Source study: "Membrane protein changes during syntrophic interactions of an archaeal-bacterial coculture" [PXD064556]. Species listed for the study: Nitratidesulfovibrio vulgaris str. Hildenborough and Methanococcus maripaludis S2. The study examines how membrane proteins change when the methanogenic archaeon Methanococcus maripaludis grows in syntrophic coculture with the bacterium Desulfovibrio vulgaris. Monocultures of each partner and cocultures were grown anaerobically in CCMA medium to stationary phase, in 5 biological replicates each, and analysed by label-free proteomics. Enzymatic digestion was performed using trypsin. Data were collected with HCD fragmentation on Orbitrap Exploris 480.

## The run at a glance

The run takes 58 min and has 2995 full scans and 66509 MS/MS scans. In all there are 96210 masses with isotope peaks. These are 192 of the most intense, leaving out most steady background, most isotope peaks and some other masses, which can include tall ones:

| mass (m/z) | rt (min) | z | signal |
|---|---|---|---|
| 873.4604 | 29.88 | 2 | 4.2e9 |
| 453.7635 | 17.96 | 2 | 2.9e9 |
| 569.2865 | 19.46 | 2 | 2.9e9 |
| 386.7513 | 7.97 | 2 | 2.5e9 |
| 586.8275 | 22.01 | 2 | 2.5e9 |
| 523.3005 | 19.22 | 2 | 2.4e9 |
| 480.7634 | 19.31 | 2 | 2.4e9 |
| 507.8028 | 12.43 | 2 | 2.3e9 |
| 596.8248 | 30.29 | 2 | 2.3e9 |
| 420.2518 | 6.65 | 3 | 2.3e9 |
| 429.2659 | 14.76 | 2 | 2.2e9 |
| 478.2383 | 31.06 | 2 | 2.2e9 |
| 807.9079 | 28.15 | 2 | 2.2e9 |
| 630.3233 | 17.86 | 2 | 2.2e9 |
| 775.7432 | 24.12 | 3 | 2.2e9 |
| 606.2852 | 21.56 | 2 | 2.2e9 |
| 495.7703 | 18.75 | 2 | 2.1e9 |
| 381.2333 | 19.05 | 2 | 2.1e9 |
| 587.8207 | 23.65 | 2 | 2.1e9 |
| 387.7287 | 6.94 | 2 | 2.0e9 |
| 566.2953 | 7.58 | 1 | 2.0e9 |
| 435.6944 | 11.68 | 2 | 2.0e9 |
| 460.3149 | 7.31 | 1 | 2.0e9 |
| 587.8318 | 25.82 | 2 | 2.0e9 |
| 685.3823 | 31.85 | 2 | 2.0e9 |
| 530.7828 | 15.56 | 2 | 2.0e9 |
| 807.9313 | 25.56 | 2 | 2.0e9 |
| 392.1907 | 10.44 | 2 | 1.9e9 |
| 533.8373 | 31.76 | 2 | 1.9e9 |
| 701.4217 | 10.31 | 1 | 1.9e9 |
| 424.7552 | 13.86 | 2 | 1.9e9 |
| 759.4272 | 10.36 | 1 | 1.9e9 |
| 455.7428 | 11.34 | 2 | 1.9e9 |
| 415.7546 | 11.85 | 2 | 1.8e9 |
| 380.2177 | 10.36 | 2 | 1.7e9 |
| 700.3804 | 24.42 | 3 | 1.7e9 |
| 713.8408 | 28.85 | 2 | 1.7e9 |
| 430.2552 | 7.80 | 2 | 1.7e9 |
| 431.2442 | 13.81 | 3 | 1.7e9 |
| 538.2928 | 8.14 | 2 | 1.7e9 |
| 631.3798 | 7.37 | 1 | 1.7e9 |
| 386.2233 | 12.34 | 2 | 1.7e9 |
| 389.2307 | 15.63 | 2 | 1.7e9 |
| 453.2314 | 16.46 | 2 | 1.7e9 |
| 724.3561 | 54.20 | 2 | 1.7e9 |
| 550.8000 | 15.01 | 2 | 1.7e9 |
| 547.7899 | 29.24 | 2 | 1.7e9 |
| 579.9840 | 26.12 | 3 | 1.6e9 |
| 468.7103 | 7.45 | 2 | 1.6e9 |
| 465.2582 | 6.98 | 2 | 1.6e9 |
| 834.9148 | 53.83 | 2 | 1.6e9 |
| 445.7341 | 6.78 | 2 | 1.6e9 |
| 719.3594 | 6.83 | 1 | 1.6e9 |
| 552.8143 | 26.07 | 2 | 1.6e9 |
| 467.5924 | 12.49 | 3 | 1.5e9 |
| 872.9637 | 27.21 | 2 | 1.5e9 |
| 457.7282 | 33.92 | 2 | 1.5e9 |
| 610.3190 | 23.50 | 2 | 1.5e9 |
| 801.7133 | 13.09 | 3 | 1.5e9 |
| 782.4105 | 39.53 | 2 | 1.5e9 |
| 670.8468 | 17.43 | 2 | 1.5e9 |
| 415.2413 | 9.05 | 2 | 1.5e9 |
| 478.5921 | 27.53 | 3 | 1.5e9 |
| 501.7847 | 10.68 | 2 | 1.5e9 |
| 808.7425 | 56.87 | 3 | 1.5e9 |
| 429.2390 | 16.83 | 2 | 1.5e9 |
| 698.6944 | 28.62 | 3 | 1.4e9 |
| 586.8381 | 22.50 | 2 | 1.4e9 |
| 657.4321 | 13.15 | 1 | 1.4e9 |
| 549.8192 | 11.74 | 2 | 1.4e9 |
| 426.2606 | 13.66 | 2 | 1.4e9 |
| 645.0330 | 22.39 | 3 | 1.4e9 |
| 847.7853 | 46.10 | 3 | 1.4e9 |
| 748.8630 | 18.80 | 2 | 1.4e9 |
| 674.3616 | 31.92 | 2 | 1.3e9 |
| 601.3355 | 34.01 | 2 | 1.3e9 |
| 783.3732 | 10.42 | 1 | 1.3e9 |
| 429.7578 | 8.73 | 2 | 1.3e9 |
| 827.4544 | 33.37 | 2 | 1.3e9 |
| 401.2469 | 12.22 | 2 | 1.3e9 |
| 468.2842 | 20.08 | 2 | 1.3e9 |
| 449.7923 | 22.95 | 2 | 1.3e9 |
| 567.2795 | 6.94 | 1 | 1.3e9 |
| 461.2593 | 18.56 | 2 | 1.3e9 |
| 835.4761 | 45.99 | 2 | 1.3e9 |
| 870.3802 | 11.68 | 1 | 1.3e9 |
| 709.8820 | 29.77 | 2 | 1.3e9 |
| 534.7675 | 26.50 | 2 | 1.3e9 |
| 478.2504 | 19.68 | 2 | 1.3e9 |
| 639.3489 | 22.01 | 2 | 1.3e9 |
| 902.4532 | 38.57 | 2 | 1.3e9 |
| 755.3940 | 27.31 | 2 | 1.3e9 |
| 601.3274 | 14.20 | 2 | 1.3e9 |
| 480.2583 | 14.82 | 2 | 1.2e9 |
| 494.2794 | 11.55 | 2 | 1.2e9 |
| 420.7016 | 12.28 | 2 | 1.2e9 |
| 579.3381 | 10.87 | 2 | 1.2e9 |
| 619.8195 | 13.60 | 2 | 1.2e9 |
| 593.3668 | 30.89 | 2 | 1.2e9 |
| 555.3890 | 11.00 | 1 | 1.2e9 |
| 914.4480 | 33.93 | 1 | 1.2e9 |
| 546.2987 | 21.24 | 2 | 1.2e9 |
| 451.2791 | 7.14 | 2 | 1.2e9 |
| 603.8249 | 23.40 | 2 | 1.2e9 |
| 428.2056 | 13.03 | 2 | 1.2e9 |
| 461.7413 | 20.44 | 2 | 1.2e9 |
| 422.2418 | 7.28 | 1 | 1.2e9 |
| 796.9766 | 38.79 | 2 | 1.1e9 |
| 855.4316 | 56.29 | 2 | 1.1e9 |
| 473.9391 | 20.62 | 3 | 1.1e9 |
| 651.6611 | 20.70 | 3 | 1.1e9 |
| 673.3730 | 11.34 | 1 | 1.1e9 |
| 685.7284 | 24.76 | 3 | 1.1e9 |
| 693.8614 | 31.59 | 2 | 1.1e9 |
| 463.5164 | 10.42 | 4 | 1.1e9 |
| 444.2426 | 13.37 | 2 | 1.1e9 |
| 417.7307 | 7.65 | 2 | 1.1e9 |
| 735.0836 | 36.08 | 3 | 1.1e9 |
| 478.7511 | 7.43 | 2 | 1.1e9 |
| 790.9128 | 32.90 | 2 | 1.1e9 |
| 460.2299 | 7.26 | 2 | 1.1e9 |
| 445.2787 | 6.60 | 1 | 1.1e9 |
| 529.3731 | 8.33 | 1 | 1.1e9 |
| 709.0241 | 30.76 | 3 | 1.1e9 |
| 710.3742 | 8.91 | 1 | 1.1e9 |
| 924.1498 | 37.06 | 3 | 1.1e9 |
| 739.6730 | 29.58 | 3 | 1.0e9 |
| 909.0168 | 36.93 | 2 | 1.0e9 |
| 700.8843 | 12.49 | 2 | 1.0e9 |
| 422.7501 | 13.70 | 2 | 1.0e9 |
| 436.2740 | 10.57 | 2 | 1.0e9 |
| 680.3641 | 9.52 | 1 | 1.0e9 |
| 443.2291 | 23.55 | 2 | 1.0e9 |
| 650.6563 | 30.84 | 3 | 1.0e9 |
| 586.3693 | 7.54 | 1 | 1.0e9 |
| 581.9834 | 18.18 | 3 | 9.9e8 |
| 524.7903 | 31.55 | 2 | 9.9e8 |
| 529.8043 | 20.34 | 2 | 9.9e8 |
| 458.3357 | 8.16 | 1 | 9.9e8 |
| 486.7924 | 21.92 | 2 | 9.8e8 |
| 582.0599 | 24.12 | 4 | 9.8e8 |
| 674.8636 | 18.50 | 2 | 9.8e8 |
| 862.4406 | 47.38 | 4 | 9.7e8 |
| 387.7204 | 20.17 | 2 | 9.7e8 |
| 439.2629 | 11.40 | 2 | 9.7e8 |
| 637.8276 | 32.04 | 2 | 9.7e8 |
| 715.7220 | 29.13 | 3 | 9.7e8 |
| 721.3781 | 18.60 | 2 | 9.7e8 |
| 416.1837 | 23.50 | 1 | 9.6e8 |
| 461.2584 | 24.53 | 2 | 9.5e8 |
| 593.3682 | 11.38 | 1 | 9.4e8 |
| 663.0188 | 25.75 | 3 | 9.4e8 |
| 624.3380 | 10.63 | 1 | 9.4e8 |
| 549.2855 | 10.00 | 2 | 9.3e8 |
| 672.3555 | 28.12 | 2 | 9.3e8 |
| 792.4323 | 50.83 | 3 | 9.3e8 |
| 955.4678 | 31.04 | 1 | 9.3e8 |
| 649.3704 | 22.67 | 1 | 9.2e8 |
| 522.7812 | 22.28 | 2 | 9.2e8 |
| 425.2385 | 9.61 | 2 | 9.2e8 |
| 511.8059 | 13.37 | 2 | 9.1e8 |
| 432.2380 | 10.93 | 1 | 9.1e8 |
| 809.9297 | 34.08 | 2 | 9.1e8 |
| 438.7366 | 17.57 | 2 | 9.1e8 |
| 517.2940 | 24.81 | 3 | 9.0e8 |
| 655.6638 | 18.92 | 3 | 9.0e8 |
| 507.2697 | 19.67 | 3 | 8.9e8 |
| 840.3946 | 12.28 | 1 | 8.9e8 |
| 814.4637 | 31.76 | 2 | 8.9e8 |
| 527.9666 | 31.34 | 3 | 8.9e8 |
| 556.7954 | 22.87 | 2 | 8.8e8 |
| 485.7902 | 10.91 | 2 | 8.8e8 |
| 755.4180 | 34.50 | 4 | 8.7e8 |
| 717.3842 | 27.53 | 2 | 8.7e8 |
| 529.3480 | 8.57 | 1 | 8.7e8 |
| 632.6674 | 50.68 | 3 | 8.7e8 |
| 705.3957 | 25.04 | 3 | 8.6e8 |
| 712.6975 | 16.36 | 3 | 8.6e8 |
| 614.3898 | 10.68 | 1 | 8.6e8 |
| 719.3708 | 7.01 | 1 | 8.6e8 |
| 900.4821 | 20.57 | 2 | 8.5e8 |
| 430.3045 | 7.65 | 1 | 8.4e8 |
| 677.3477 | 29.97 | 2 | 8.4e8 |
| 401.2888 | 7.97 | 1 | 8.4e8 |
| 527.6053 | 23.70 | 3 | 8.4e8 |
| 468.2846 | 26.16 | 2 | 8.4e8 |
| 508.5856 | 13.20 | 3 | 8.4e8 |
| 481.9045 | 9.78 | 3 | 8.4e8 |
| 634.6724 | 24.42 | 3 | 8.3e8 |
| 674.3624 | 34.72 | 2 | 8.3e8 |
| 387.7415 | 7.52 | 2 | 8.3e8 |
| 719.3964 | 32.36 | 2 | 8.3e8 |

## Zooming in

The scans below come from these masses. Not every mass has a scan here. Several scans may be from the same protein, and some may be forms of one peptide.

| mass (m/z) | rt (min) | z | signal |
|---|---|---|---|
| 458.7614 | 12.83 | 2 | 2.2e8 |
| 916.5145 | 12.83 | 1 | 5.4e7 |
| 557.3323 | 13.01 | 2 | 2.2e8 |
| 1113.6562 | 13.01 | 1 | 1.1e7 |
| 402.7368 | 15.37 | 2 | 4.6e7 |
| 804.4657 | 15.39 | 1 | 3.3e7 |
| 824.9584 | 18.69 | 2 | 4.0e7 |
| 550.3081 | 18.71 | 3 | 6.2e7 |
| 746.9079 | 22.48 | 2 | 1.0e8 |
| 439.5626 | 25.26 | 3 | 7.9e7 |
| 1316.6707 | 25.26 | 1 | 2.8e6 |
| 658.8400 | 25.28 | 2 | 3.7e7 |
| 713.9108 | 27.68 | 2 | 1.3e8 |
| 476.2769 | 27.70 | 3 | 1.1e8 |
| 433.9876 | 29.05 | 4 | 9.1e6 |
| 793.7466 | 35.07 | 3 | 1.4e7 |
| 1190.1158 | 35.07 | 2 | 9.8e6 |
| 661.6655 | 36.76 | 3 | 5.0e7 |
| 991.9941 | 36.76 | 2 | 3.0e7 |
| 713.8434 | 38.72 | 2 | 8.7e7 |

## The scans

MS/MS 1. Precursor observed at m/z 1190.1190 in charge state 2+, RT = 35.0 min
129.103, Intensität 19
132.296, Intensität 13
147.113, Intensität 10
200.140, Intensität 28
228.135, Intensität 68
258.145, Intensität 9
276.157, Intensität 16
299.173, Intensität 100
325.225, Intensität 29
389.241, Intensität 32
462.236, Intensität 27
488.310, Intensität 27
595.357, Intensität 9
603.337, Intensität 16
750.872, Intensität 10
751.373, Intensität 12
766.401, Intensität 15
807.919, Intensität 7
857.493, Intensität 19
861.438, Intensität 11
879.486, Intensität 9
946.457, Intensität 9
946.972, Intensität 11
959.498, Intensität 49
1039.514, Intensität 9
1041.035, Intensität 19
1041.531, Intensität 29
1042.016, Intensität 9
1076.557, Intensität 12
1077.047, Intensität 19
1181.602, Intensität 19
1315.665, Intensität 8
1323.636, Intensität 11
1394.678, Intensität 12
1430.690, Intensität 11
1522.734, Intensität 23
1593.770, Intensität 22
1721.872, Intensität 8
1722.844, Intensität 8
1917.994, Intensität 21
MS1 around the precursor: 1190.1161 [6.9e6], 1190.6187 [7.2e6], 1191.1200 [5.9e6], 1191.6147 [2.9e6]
Candidates:
  NIAYPVKAGAAGEEELYDVLEK - 99%
Annotation: y(1)-H2O (129.103), y(1) (147.113), a(2) (200.140), b(2) (228.135), y(2)-H2O (258.145), y(2) (276.157), b(3) (299.173), internal PVK (325.225), y(3) (389.241), b(4) (462.236), y(4) (488.310), y(5) (603.337), b(15)++ (750.872), b(15)++ isotope (751.373), y(6) (766.401), b(8) (857.493), y(16)++ (861.438), y(7) (879.486), b(18)++ (946.457), y(18)++ (959.498), y(19)++ (1041.035), y(19)++ isotope (1041.531), y(20)++ (1076.557), precursor-NH3++ (1181.602), y(11) (1323.636), y(12) (1394.678), y(14) (1522.734), y(15) (1593.770), y(16) (1721.872), y(18) (1917.994)

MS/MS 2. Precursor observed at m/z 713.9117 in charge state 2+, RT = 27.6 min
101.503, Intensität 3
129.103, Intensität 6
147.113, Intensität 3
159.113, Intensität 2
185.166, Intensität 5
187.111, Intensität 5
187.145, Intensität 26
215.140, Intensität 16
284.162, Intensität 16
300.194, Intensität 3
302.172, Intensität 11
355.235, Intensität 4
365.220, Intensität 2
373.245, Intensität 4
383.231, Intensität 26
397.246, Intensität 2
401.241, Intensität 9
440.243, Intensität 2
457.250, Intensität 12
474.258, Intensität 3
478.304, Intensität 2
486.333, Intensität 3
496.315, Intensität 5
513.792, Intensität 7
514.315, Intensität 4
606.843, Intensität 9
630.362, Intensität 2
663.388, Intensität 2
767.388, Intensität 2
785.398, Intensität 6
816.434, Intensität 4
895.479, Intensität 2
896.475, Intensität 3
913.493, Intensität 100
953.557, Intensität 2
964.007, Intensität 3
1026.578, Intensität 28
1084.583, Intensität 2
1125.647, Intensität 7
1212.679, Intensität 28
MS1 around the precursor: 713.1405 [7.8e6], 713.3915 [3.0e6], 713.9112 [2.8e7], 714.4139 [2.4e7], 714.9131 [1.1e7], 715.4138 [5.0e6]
Candidates:
  TLSVLPWRPTEK - 99%
Annotation: y(1)-H2O (129.103), y(1) (147.113), a(2) (187.145), b(2) (215.140), b(3)-H2O (284.162), internal LSV (300.194), b(3) (302.172), a(4) (373.245), b(4)-H2O (383.231), internal SVLP (397.246), b(4) (401.241), internal PWR (440.243), y(7)++ (457.250), y(4) (474.258), b(5)-H2O (496.315), y(8)++ (513.792), y(10)++ (606.843), y(5) (630.362), y(11)++ (663.388), internal PWRPTE (767.388), y(6) (816.434), y(7)-H2O (895.479), y(7)-NH3 (896.475), y(7) (913.493), b(8) (953.557), y(8) (1026.578), y(9) (1125.647), y(10) (1212.679)

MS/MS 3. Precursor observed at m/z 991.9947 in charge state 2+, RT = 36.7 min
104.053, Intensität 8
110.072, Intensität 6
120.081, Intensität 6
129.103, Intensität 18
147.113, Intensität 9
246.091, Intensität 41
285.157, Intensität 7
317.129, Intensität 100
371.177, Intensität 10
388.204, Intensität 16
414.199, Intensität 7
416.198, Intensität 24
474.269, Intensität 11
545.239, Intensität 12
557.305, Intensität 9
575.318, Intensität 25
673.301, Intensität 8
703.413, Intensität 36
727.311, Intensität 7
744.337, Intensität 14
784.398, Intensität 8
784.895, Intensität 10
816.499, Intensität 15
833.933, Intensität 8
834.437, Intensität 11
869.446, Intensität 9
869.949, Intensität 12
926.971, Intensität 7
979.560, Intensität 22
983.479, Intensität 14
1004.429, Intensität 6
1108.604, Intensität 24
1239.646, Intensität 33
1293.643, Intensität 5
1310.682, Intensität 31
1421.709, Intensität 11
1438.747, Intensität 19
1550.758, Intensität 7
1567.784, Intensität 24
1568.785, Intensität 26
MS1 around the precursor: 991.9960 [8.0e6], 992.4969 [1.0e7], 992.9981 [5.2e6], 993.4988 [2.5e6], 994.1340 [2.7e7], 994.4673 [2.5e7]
Candidates:
  MNAVEQAMEYIKTNNVK - 99%
Annotation: Imm-M (104.053), y(1)-H2O (129.103), y(1) (147.113), b(2) (246.091), internal NAV (285.157), b(3) (317.129), a(4) (388.204), internal NAVE (414.199), b(4) (416.198), y(4) (474.269), b(5) (545.239), y(5)-H2O (557.305), y(5) (575.318), b(6) (673.301), y(6) (703.413), b(7)-NH3 (727.311), b(7) (744.337), y(13)++ (784.398), y(13)++ isotope (784.895), y(7) (816.499), y(14)++ (833.933), y(14)++ isotope (834.437), y(15)++ (869.446), y(15)++ isotope (869.949), y(8) (979.560), precursor-NH3++ (983.479), b(9) (1004.429), y(9) (1108.604), y(10) (1239.646), y(11) (1310.682), y(12)-NH3 (1421.709), y(12) (1438.747), y(13)-NH3 (1550.758), y(13) (1567.784), y(13) isotope (1568.785)

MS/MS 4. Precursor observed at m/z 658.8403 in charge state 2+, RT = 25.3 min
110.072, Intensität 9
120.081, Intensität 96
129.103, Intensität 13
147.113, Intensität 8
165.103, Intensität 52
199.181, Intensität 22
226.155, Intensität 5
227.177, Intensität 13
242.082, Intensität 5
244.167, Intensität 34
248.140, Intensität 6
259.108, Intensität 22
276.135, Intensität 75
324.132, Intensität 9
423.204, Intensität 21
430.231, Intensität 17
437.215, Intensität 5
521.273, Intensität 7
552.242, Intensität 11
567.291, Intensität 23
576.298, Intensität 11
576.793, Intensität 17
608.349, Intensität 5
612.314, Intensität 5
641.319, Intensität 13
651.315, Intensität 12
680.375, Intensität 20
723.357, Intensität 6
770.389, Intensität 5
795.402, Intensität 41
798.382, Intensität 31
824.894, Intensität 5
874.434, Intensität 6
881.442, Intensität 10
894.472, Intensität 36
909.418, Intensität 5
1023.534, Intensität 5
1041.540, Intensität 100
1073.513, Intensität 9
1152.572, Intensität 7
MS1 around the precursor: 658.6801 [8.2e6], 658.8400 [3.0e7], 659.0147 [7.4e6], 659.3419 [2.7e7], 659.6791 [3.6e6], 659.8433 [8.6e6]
Candidates:
  FQFVDIHGEPK - 99%
Annotation: Imm-H (110.072), Imm-F (120.081), y(1)-H2O (129.103), y(1) (147.113), y(2)-H2O (226.155), y(2) (244.167), a(2) (248.140), b(2)-NH3 (259.108), b(2) (276.135), internal HGE (324.132), b(3) (423.204), y(4) (430.231), internal IHGE (437.215), y(9)++ (521.273), y(5) (567.291), y(10)-H2O++ (576.298), y(10)-NH3++ (576.793), y(6) (680.375), y(7) (795.402), y(8) (894.472), y(9)-H2O (1023.534), y(9) (1041.540), b(9) (1073.513), y(10)-NH3 (1152.572)

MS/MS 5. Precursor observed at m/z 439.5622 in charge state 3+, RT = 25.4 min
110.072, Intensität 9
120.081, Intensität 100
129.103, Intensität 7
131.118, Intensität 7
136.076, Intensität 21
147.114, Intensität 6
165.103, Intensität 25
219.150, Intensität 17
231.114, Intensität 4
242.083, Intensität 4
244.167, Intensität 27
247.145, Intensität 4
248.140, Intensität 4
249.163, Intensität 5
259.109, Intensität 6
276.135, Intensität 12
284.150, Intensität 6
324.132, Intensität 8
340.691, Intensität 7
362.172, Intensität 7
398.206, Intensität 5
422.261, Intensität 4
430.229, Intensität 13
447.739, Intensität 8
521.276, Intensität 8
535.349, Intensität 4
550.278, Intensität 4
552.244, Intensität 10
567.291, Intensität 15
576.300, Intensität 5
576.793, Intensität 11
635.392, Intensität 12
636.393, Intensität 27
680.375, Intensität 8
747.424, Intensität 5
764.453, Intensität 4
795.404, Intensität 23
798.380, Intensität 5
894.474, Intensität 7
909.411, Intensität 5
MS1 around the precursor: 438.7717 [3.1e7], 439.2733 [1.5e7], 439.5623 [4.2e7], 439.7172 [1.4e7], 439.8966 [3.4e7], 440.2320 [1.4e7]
The same neutral mass as scan 4, in a different charge state and at about the same time. The peaks in common include that scan's y(1), y(2), y(4), y(5), y(6), y(7), y(8) and y(9)++.
Candidates:
  FQFVDIHGEPK - 99%
Annotation: Imm-H (110.072), Imm-F (120.081), y(1)-H2O (129.103), y(1) (147.114), internal FV-CO (219.150), y(2) (244.167), internal FV (247.145), a(2) (248.140), b(2)-NH3 (259.109), b(2) (276.135), y(5)++ (284.150), internal HGE (324.132), y(6)++ (340.691), internal FVD (362.172), y(7)++ (398.206), y(4) (430.229), y(8)++ (447.739), y(9)++ (521.276), y(5) (567.291), y(10)-H2O++ (576.300), y(10)-NH3++ (576.793), y(6) (680.375), y(7) (795.404), y(8) (894.474)

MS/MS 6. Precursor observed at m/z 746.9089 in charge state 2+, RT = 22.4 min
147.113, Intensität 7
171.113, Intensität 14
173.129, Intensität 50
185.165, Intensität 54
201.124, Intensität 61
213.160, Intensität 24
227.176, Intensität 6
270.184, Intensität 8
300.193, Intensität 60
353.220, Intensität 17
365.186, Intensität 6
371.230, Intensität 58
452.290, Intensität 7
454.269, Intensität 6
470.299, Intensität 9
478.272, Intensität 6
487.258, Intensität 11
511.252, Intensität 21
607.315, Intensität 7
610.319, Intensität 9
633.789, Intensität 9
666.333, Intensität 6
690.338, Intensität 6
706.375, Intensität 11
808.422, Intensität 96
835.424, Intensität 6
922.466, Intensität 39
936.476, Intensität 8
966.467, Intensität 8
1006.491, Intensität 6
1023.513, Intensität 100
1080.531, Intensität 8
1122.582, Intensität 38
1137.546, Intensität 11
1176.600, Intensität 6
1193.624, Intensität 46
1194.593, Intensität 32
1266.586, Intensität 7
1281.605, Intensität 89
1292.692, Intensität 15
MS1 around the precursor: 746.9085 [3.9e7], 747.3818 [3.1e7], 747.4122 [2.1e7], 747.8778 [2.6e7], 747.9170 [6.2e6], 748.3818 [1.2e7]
Candidates:
  SIVAVTNPTVNSYK - 99%
Annotation: y(1) (147.113), internal VA (171.113), a(2) (173.129), b(2) (201.124), internal VAV (270.184), b(3) (300.193), b(4)-H2O (353.220), b(4) (371.230), b(5)-H2O (452.290), b(5) (470.299), y(4) (511.252), y(5) (610.319), y(7) (808.422), y(8) (922.466), y(9)-NH3 (1006.491), y(9) (1023.513), y(10) (1122.582), y(11)-NH3 (1176.600), y(11) (1193.624), y(12) (1292.692)
Probable second peptide in the scan: IVSGGGSTEVELSMK, 2+, precursor 747.38. Ions: b(2) (213.160), y(3) (365.186), y(4) (478.272), y(5) (607.315), y(7) (835.424), y(8) (936.476), y(10) (1080.531), y(11) (1137.546), y(13) (1281.605)

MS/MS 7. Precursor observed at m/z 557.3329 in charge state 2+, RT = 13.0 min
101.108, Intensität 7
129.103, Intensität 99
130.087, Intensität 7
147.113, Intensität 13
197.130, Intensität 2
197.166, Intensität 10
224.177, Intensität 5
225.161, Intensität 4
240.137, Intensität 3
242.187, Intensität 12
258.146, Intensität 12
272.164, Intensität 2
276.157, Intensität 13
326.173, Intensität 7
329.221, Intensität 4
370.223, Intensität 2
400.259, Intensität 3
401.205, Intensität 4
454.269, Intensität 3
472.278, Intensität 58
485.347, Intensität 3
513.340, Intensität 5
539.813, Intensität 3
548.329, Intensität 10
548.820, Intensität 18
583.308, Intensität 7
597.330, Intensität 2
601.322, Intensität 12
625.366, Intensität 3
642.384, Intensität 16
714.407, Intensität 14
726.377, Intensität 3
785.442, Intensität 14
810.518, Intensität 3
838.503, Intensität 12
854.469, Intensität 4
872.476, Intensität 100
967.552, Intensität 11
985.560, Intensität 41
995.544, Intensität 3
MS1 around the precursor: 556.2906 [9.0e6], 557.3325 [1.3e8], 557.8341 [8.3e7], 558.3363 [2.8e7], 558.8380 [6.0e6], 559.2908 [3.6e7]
Candidates:
  KLSAIEPVEK - 99%
Annotation: a(1) (101.108), y(1)-H2O (129.103), y(1)-NH3 (130.087), y(1) (147.113), internal PV (197.130), b(2)-H2O (224.177), b(2)-NH3 (225.161), b(2) (242.187), y(2)-H2O (258.146), internal LSA (272.164), y(2) (276.157), internal EPV (326.173), b(3) (329.221), b(7)++ (370.223), b(4) (400.259), internal SAIE (401.205), y(4)-H2O (454.269), y(4) (472.278), a(5) (485.347), b(5) (513.340), precursor-H2O++ (548.329), precursor-NH3++ (548.820), y(5)-H2O (583.308), y(5) (601.322), b(6) (642.384), y(6) (714.407), y(7) (785.442), a(8) (810.518), b(8) (838.503), y(8)-H2O (854.469), y(8) (872.476), b(9) (967.552), y(9) (985.560)

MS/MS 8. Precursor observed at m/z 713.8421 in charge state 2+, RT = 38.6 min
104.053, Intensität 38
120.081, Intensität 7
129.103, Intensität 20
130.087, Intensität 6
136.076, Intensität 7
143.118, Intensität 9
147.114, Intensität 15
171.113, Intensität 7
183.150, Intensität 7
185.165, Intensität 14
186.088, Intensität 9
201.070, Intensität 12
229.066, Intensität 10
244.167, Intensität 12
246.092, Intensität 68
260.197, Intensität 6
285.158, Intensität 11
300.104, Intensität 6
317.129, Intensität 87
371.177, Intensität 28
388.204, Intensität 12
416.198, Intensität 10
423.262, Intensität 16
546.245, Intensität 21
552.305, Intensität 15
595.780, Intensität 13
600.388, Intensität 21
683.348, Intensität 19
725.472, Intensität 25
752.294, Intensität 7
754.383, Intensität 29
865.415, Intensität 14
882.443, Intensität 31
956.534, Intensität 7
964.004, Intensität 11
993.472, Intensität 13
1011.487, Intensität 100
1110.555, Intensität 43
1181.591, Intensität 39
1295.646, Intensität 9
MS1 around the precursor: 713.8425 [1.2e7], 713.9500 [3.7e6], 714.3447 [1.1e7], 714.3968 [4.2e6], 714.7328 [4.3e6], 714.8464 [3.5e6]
Relative to scan 3, this peptide measures about 556.31 Da lighter. Recurring here: that scan's b(2), b(3), b(4) and y(1). Moved by the same mass: that scan's y(7) to 260.197 (y(2) here), y(8) to 423.262 (y(3) here), y(9) to 552.305 (y(4) here), y(10) to 683.348 (y(5) here), y(11) to 754.383 (y(6) here).
Candidates:
  MNAVEQAMEYIK - 99%
Annotation: Imm-M (104.053), y(1)-H2O (129.103), y(1)-NH3 (130.087), Imm-Y (136.076), internal AV-CO (143.118), y(1) (147.114), internal AV (171.113), internal NA (186.088), b(2)-NH3 (229.066), b(2) (246.092), y(2) (260.197), internal NAV (285.158), b(3)-NH3 (300.104), b(3) (317.129), a(4) (388.204), b(4) (416.198), y(3) (423.262), y(4) (552.305), y(5) (683.348), y(6) (754.383), y(7)-NH3 (865.415), y(7) (882.443), y(8)-H2O (993.472), y(8) (1011.487), y(9) (1110.555), y(10) (1181.591), y(11) (1295.646)

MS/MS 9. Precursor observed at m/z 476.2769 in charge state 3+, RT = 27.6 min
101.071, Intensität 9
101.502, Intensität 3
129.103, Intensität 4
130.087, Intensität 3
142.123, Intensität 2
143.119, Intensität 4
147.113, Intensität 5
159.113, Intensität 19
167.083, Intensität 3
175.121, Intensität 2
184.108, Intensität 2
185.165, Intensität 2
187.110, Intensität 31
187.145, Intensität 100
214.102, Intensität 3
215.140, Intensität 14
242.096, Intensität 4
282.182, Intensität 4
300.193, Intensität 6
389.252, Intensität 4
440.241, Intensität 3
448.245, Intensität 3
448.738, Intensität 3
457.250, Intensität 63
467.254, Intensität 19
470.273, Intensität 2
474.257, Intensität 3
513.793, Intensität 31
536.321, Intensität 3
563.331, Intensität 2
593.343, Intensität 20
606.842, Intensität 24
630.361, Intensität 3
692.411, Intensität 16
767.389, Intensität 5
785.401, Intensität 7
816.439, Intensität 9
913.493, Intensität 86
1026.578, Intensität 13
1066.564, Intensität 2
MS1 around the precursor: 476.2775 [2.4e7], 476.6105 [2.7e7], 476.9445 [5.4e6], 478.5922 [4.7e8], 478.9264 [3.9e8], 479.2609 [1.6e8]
Same neutral mass as scan 2, at another charge and at about the same time. The peaks in common include scan 2's y(4), y(5), y(6), y(7), y(7)++, y(8), y(8)++ and y(10)++.
Candidates:
  TLSVLPWRPTEK - 99%
Annotation: y(1)-H2O (129.103), y(1)-NH3 (130.087), y(1) (147.113), internal SV-CO (159.113), internal SV (187.110), a(2) (187.145), b(2) (215.140), internal LSV-H2O (282.182), internal LSV (300.193), internal PWR (440.241), y(7)-H2O++ (448.245), y(7)-NH3++ (448.738), y(7)++ (457.250), precursor-H2O+++ (470.273), y(4) (474.257), y(8)++ (513.793), y(9)++ (563.331), y(10)++ (606.842), y(5) (630.361), internal PWRPTE (767.389), y(6) (816.439), y(7) (913.493), y(8) (1026.578)
Probable second peptide in the scan: QMVGFTLR, 2+, precursor 476.26. Ions: y(1) (175.121), y(3) (389.252), y(4) (536.321), y(5) (593.343), y(6) (692.411)

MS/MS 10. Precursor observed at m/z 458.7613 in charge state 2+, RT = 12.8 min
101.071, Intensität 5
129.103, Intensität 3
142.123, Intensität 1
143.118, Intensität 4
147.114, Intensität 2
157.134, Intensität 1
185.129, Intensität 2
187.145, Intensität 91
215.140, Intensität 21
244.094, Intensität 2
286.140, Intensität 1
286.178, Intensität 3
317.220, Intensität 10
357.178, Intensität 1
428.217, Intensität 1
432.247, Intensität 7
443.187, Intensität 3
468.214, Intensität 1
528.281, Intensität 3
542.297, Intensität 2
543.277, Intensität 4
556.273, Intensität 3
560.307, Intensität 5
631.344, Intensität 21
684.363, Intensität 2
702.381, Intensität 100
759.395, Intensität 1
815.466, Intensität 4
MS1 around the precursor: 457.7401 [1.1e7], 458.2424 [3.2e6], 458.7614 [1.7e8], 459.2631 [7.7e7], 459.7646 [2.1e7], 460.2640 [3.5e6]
Candidates:
  TLAAQDGLK - 99%
Annotation: Imm-Q (101.071), y(1)-H2O (129.103), y(1) (147.114), internal LA-CO (157.134), internal LA (185.129), a(2) (187.145), b(2) (215.140), internal QD (244.094), internal DGL (286.140), b(3) (286.178), y(3) (317.220), y(4) (432.247), y(5)-H2O (542.297), y(5)-NH3 (543.277), y(5) (560.307), y(6) (631.344), y(7) (702.381), y(8) (815.466)

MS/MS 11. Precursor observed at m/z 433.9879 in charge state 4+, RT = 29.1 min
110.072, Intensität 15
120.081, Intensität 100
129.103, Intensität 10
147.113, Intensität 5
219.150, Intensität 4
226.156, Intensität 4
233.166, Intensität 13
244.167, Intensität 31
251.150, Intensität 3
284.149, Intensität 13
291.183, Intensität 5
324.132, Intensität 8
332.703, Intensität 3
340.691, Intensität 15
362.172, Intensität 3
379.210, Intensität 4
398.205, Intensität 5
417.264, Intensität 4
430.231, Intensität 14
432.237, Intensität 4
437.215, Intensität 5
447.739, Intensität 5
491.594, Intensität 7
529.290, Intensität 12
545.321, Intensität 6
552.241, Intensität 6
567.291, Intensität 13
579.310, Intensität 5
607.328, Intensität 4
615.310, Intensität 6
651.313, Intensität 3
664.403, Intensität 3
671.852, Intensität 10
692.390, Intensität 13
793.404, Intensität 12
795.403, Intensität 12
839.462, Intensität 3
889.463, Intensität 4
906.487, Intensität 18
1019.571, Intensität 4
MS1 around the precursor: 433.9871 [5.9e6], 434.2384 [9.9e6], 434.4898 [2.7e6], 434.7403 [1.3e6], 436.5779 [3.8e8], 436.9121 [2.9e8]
Relative to scan 4, this peptide measures about 416.26 Da heavier. Shared peaks include scan 4's y(1), y(2), y(4), y(5) and y(7). Moved by the same mass: that scan's b(2) to 692.390 (b(5) here), b(3) to 839.462 (b(6) here).
Candidates:
  FIRFQFVDIHGEPK - 99%
Annotation: Imm-H (110.072), Imm-F (120.081), y(1)-H2O (129.103), y(1) (147.113), y(2)-H2O (226.156), a(2) (233.166), y(2) (244.167), internal IH (251.150), y(5)++ (284.149), internal HGE (324.132), y(6)++ (340.691), internal FVD (362.172), y(7)++ (398.205), b(3) (417.264), y(4) (430.231), internal RFQ (432.237), internal IHGE (437.215), y(8)++ (447.739), y(12)+++ (491.594), y(13)+++ (529.290), internal IRFQ (545.321), y(5) (567.291), internal RFQF (579.310), b(5) (692.390), y(7) (795.403), b(6) (839.462)

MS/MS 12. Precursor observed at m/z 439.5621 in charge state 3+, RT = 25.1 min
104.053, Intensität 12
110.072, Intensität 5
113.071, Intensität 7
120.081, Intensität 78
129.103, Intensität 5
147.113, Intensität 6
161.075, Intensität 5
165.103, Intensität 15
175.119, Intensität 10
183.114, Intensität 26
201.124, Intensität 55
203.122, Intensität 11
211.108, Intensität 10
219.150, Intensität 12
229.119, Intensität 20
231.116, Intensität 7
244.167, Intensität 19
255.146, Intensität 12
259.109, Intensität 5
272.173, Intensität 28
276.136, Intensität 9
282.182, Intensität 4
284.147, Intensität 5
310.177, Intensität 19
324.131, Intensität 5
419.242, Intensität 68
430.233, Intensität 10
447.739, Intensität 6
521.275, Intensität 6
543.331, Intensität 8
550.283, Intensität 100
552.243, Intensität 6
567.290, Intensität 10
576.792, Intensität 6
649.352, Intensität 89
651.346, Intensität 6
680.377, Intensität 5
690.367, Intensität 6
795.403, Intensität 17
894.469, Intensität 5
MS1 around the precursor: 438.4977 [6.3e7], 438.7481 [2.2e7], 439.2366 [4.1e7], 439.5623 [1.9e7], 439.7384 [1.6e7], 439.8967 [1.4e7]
Same precursor as scan 5 and at about the same time. The peaks in common include scan 5's y(4), y(5), y(5)++, y(6), y(7), y(8), y(8)++ and y(9)++.
Candidates:
  FQFVDIHGEPK - 99%
Annotation: Imm-H (110.072), Imm-F (120.081), y(1)-H2O (129.103), y(1) (147.113), y(2) (244.167), b(2)-NH3 (259.109), b(2) (276.136), y(5)++ (284.147), internal HGE (324.131), y(4) (430.233), y(8)++ (447.739), y(9)++ (521.275), y(5) (567.290), y(10)-NH3++ (576.792), y(6) (680.377), y(7) (795.403), y(8) (894.469)

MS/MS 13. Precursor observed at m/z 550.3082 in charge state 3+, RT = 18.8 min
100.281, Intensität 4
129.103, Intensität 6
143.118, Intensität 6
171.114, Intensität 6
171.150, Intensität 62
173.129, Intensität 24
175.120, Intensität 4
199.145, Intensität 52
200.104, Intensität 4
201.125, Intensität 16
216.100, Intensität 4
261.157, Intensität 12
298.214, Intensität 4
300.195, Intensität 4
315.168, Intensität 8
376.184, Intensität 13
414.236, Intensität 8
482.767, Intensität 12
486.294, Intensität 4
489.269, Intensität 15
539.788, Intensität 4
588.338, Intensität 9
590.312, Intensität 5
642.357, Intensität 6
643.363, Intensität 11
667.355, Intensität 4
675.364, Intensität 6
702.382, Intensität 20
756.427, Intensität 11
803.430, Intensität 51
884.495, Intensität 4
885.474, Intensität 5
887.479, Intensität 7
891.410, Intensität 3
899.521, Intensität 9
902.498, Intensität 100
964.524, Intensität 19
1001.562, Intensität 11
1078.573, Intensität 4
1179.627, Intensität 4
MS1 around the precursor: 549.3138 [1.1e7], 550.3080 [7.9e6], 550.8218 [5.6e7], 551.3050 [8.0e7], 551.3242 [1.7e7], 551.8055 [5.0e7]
Compared with scan 6, this peptide measures about 156.10 Da heavier. Recurring here: scan 6's b(2) and b(3). Shifted by that mass: that scan's y(4) to 667.355 (y(5) here), y(7) to 964.524 (y(8) here), y(8) to 1078.573 (y(9) here), y(9) to 1179.627 (y(10) here).
Candidates:
  SIVAVTNPTVNSYKR - 99%
Annotation: a(2) (173.129), y(1) (175.120), b(2) (201.125), b(3) (300.195), y(8)++ (482.767), y(9)++ (539.788), y(10)++ (590.312), y(5) (667.355), y(12)++ (675.364), y(8) (964.524), y(9) (1078.573), y(10) (1179.627)
Probable second peptide in the scan: VVVTNVIDNK, 2+, precursor 550.82. Ions: b(2) (199.145), y(2) (261.157), b(3) (298.214), y(3) (376.184), y(4) (489.269), y(5) (588.338), y(6) (702.382), y(7) (803.430), y(8) (902.498), y(9) (1001.562)

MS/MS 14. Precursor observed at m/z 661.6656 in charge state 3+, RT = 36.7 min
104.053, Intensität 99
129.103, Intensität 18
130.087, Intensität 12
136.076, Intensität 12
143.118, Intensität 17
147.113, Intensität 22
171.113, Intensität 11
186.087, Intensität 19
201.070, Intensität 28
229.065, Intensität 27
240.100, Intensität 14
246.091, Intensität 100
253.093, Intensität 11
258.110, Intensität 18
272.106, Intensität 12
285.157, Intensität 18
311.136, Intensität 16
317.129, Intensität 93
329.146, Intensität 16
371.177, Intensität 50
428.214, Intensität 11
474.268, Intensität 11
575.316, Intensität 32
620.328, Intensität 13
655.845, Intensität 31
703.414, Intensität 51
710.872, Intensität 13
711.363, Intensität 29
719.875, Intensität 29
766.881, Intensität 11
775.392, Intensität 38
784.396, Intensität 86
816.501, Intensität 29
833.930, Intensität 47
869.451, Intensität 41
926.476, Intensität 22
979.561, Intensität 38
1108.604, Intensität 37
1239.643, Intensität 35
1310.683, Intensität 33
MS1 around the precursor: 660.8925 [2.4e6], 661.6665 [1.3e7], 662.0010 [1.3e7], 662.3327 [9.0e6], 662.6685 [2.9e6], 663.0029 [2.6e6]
The same neutral mass as scan 3, in a different charge state and at about the same time. Shared peaks include scan 3's y(7), y(8), y(9), y(10), y(11), y(13)++, y(14)++ and y(15)++.
Candidates:
  MNAVEQAMEYIKTNNVK - 99%
Annotation: Imm-M (104.053), y(1)-H2O (129.103), y(1)-NH3 (130.087), Imm-Y (136.076), internal AV-CO (143.118), y(1) (147.113), internal AV (171.113), internal NA (186.087), b(2)-NH3 (229.065), internal EQ-H2O (240.100), b(2) (246.091), internal EQ (258.110), internal NAV (285.157), internal EQA-H2O (311.136), b(3) (317.129), internal EQA (329.146), internal AVEQ (428.214), y(4) (474.268), y(5) (575.316), y(10)++ (620.328), y(11)++ (655.845), y(6) (703.414), y(12)-H2O++ (710.872), y(12)-NH3++ (711.363), y(12)++ (719.875), y(13)-H2O++ (775.392), y(13)++ (784.396), y(7) (816.501), y(14)++ (833.930), y(15)++ (869.451), y(16)++ (926.476), y(8) (979.561), y(9) (1108.604), y(10) (1239.643), y(11) (1310.683)

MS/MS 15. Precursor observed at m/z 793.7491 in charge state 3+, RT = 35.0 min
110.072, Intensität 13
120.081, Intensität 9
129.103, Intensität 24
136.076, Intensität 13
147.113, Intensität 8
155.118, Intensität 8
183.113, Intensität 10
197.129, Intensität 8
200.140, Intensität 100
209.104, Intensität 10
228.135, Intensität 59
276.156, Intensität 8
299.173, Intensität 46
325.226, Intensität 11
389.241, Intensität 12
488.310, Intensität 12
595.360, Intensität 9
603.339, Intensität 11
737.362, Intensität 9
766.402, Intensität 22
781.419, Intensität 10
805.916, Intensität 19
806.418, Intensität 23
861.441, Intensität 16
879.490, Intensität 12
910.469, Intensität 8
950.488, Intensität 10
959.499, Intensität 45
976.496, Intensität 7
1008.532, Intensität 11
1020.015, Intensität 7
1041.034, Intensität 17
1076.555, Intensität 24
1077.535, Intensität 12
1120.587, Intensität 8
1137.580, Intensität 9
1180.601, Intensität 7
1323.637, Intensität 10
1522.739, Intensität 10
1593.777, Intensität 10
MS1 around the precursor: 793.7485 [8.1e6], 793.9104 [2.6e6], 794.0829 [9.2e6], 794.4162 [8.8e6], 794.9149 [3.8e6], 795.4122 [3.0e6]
Same neutral mass as scan 1, at another charge and at about the same time. Shared peaks include scan 1's y(7), y(11), y(14), y(15), y(16)++, y(18)++, y(19)++ and y(20)++.
Candidates:
  NIAYPVKAGAAGEEELYDVLEK - 99%
Annotation: y(1)-H2O (129.103), Imm-Y (136.076), y(1) (147.113), internal PV (197.129), a(2) (200.140), b(2) (228.135), y(2) (276.156), b(3) (299.173), internal PVK (325.226), y(3) (389.241), y(4) (488.310), y(5) (603.339), y(6) (766.402), y(16)++ (861.441), y(7) (879.490), y(18)-H2O++ (950.488), y(18)++ (959.499), y(8) (1008.532), y(19)++ (1041.034), y(20)++ (1076.555), y(9) (1137.580), y(11) (1323.637), y(14) (1522.739), y(15) (1593.777)

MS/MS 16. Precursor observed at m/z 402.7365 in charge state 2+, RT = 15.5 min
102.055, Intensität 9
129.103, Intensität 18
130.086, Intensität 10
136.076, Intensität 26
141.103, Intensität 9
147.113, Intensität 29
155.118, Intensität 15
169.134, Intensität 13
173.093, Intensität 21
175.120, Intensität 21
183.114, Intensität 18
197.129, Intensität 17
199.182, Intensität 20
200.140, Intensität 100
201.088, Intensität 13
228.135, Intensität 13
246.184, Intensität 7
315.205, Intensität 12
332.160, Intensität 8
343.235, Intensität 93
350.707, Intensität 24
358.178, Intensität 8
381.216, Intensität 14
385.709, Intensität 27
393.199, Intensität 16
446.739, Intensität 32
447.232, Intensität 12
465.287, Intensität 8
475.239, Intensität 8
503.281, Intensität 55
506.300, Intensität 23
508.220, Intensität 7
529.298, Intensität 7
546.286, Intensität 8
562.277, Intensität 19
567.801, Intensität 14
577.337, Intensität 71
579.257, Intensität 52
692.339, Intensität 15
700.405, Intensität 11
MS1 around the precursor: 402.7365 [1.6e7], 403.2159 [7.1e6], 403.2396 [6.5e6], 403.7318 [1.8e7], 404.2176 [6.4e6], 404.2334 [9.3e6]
Against scan 1, this peptide measures about 1574.76 Da lighter. The peaks in common include that scan's b(2) and y(1). Shifted by that mass: that scan's y(18) to 343.235 (y(3) here).
Candidates:
  NIAYPVK - 99%
Annotation: y(1)-H2O (129.103), y(1)-NH3 (130.086), Imm-Y (136.076), y(1) (147.113), internal PV-CO (169.134), internal PV (197.129), a(2) (200.140), b(2) (228.135), y(2) (246.184), internal AYP (332.160), y(3) (343.235), y(4) (506.300), y(5) (577.337)

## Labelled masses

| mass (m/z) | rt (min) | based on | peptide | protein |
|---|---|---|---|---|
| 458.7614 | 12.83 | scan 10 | TLAAQDGLK | glnA |
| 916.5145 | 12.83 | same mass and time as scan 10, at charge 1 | TLAAQDGLK | glnA |
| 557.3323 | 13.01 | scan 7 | KLSAIEPVEK | glnA |
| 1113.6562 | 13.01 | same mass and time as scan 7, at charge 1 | KLSAIEPVEK | glnA |
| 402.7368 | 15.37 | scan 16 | NIAYPVK | glnA |
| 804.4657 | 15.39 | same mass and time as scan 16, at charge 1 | NIAYPVK | glnA |
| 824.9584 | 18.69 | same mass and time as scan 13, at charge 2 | SIVAVTNPTVNSYKR | glnA |
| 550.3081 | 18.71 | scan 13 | SIVAVTNPTVNSYKR | glnA |
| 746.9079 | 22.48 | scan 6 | SIVAVTNPTVNSYK | glnA |
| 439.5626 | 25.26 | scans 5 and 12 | FQFVDIHGEPK | glnA |
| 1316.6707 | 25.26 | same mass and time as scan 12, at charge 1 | FQFVDIHGEPK | glnA |
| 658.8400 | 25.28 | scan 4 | FQFVDIHGEPK | glnA |
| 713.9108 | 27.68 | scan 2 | TLSVLPWRPTEK | glnA |
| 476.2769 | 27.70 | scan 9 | TLSVLPWRPTEK | glnA |
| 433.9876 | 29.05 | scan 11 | FIRFQFVDIHGEPK | glnA |
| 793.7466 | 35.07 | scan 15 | NIAYPVKAGAAGEEELYDVLEK | glnA |
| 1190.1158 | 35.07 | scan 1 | NIAYPVKAGAAGEEELYDVLEK | glnA |
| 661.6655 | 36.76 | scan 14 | MNAVEQAMEYIKTNNVK | glnA |
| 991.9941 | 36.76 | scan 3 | MNAVEQAMEYIKTNNVK | glnA |
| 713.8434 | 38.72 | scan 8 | MNAVEQAMEYIK | glnA |

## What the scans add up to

- Scans 1, 2, 3, 4, 5, 6, 7, 8, 9, 10, 11, 12, 13, 14, 15 and 16: 11 peptides of Glutamine synthetase (glnA, O59648, Methanococcus maripaludis). These scans cover residues 1-53, 81-92, 223-231, 287-301 and 364-373 of its 446 residues.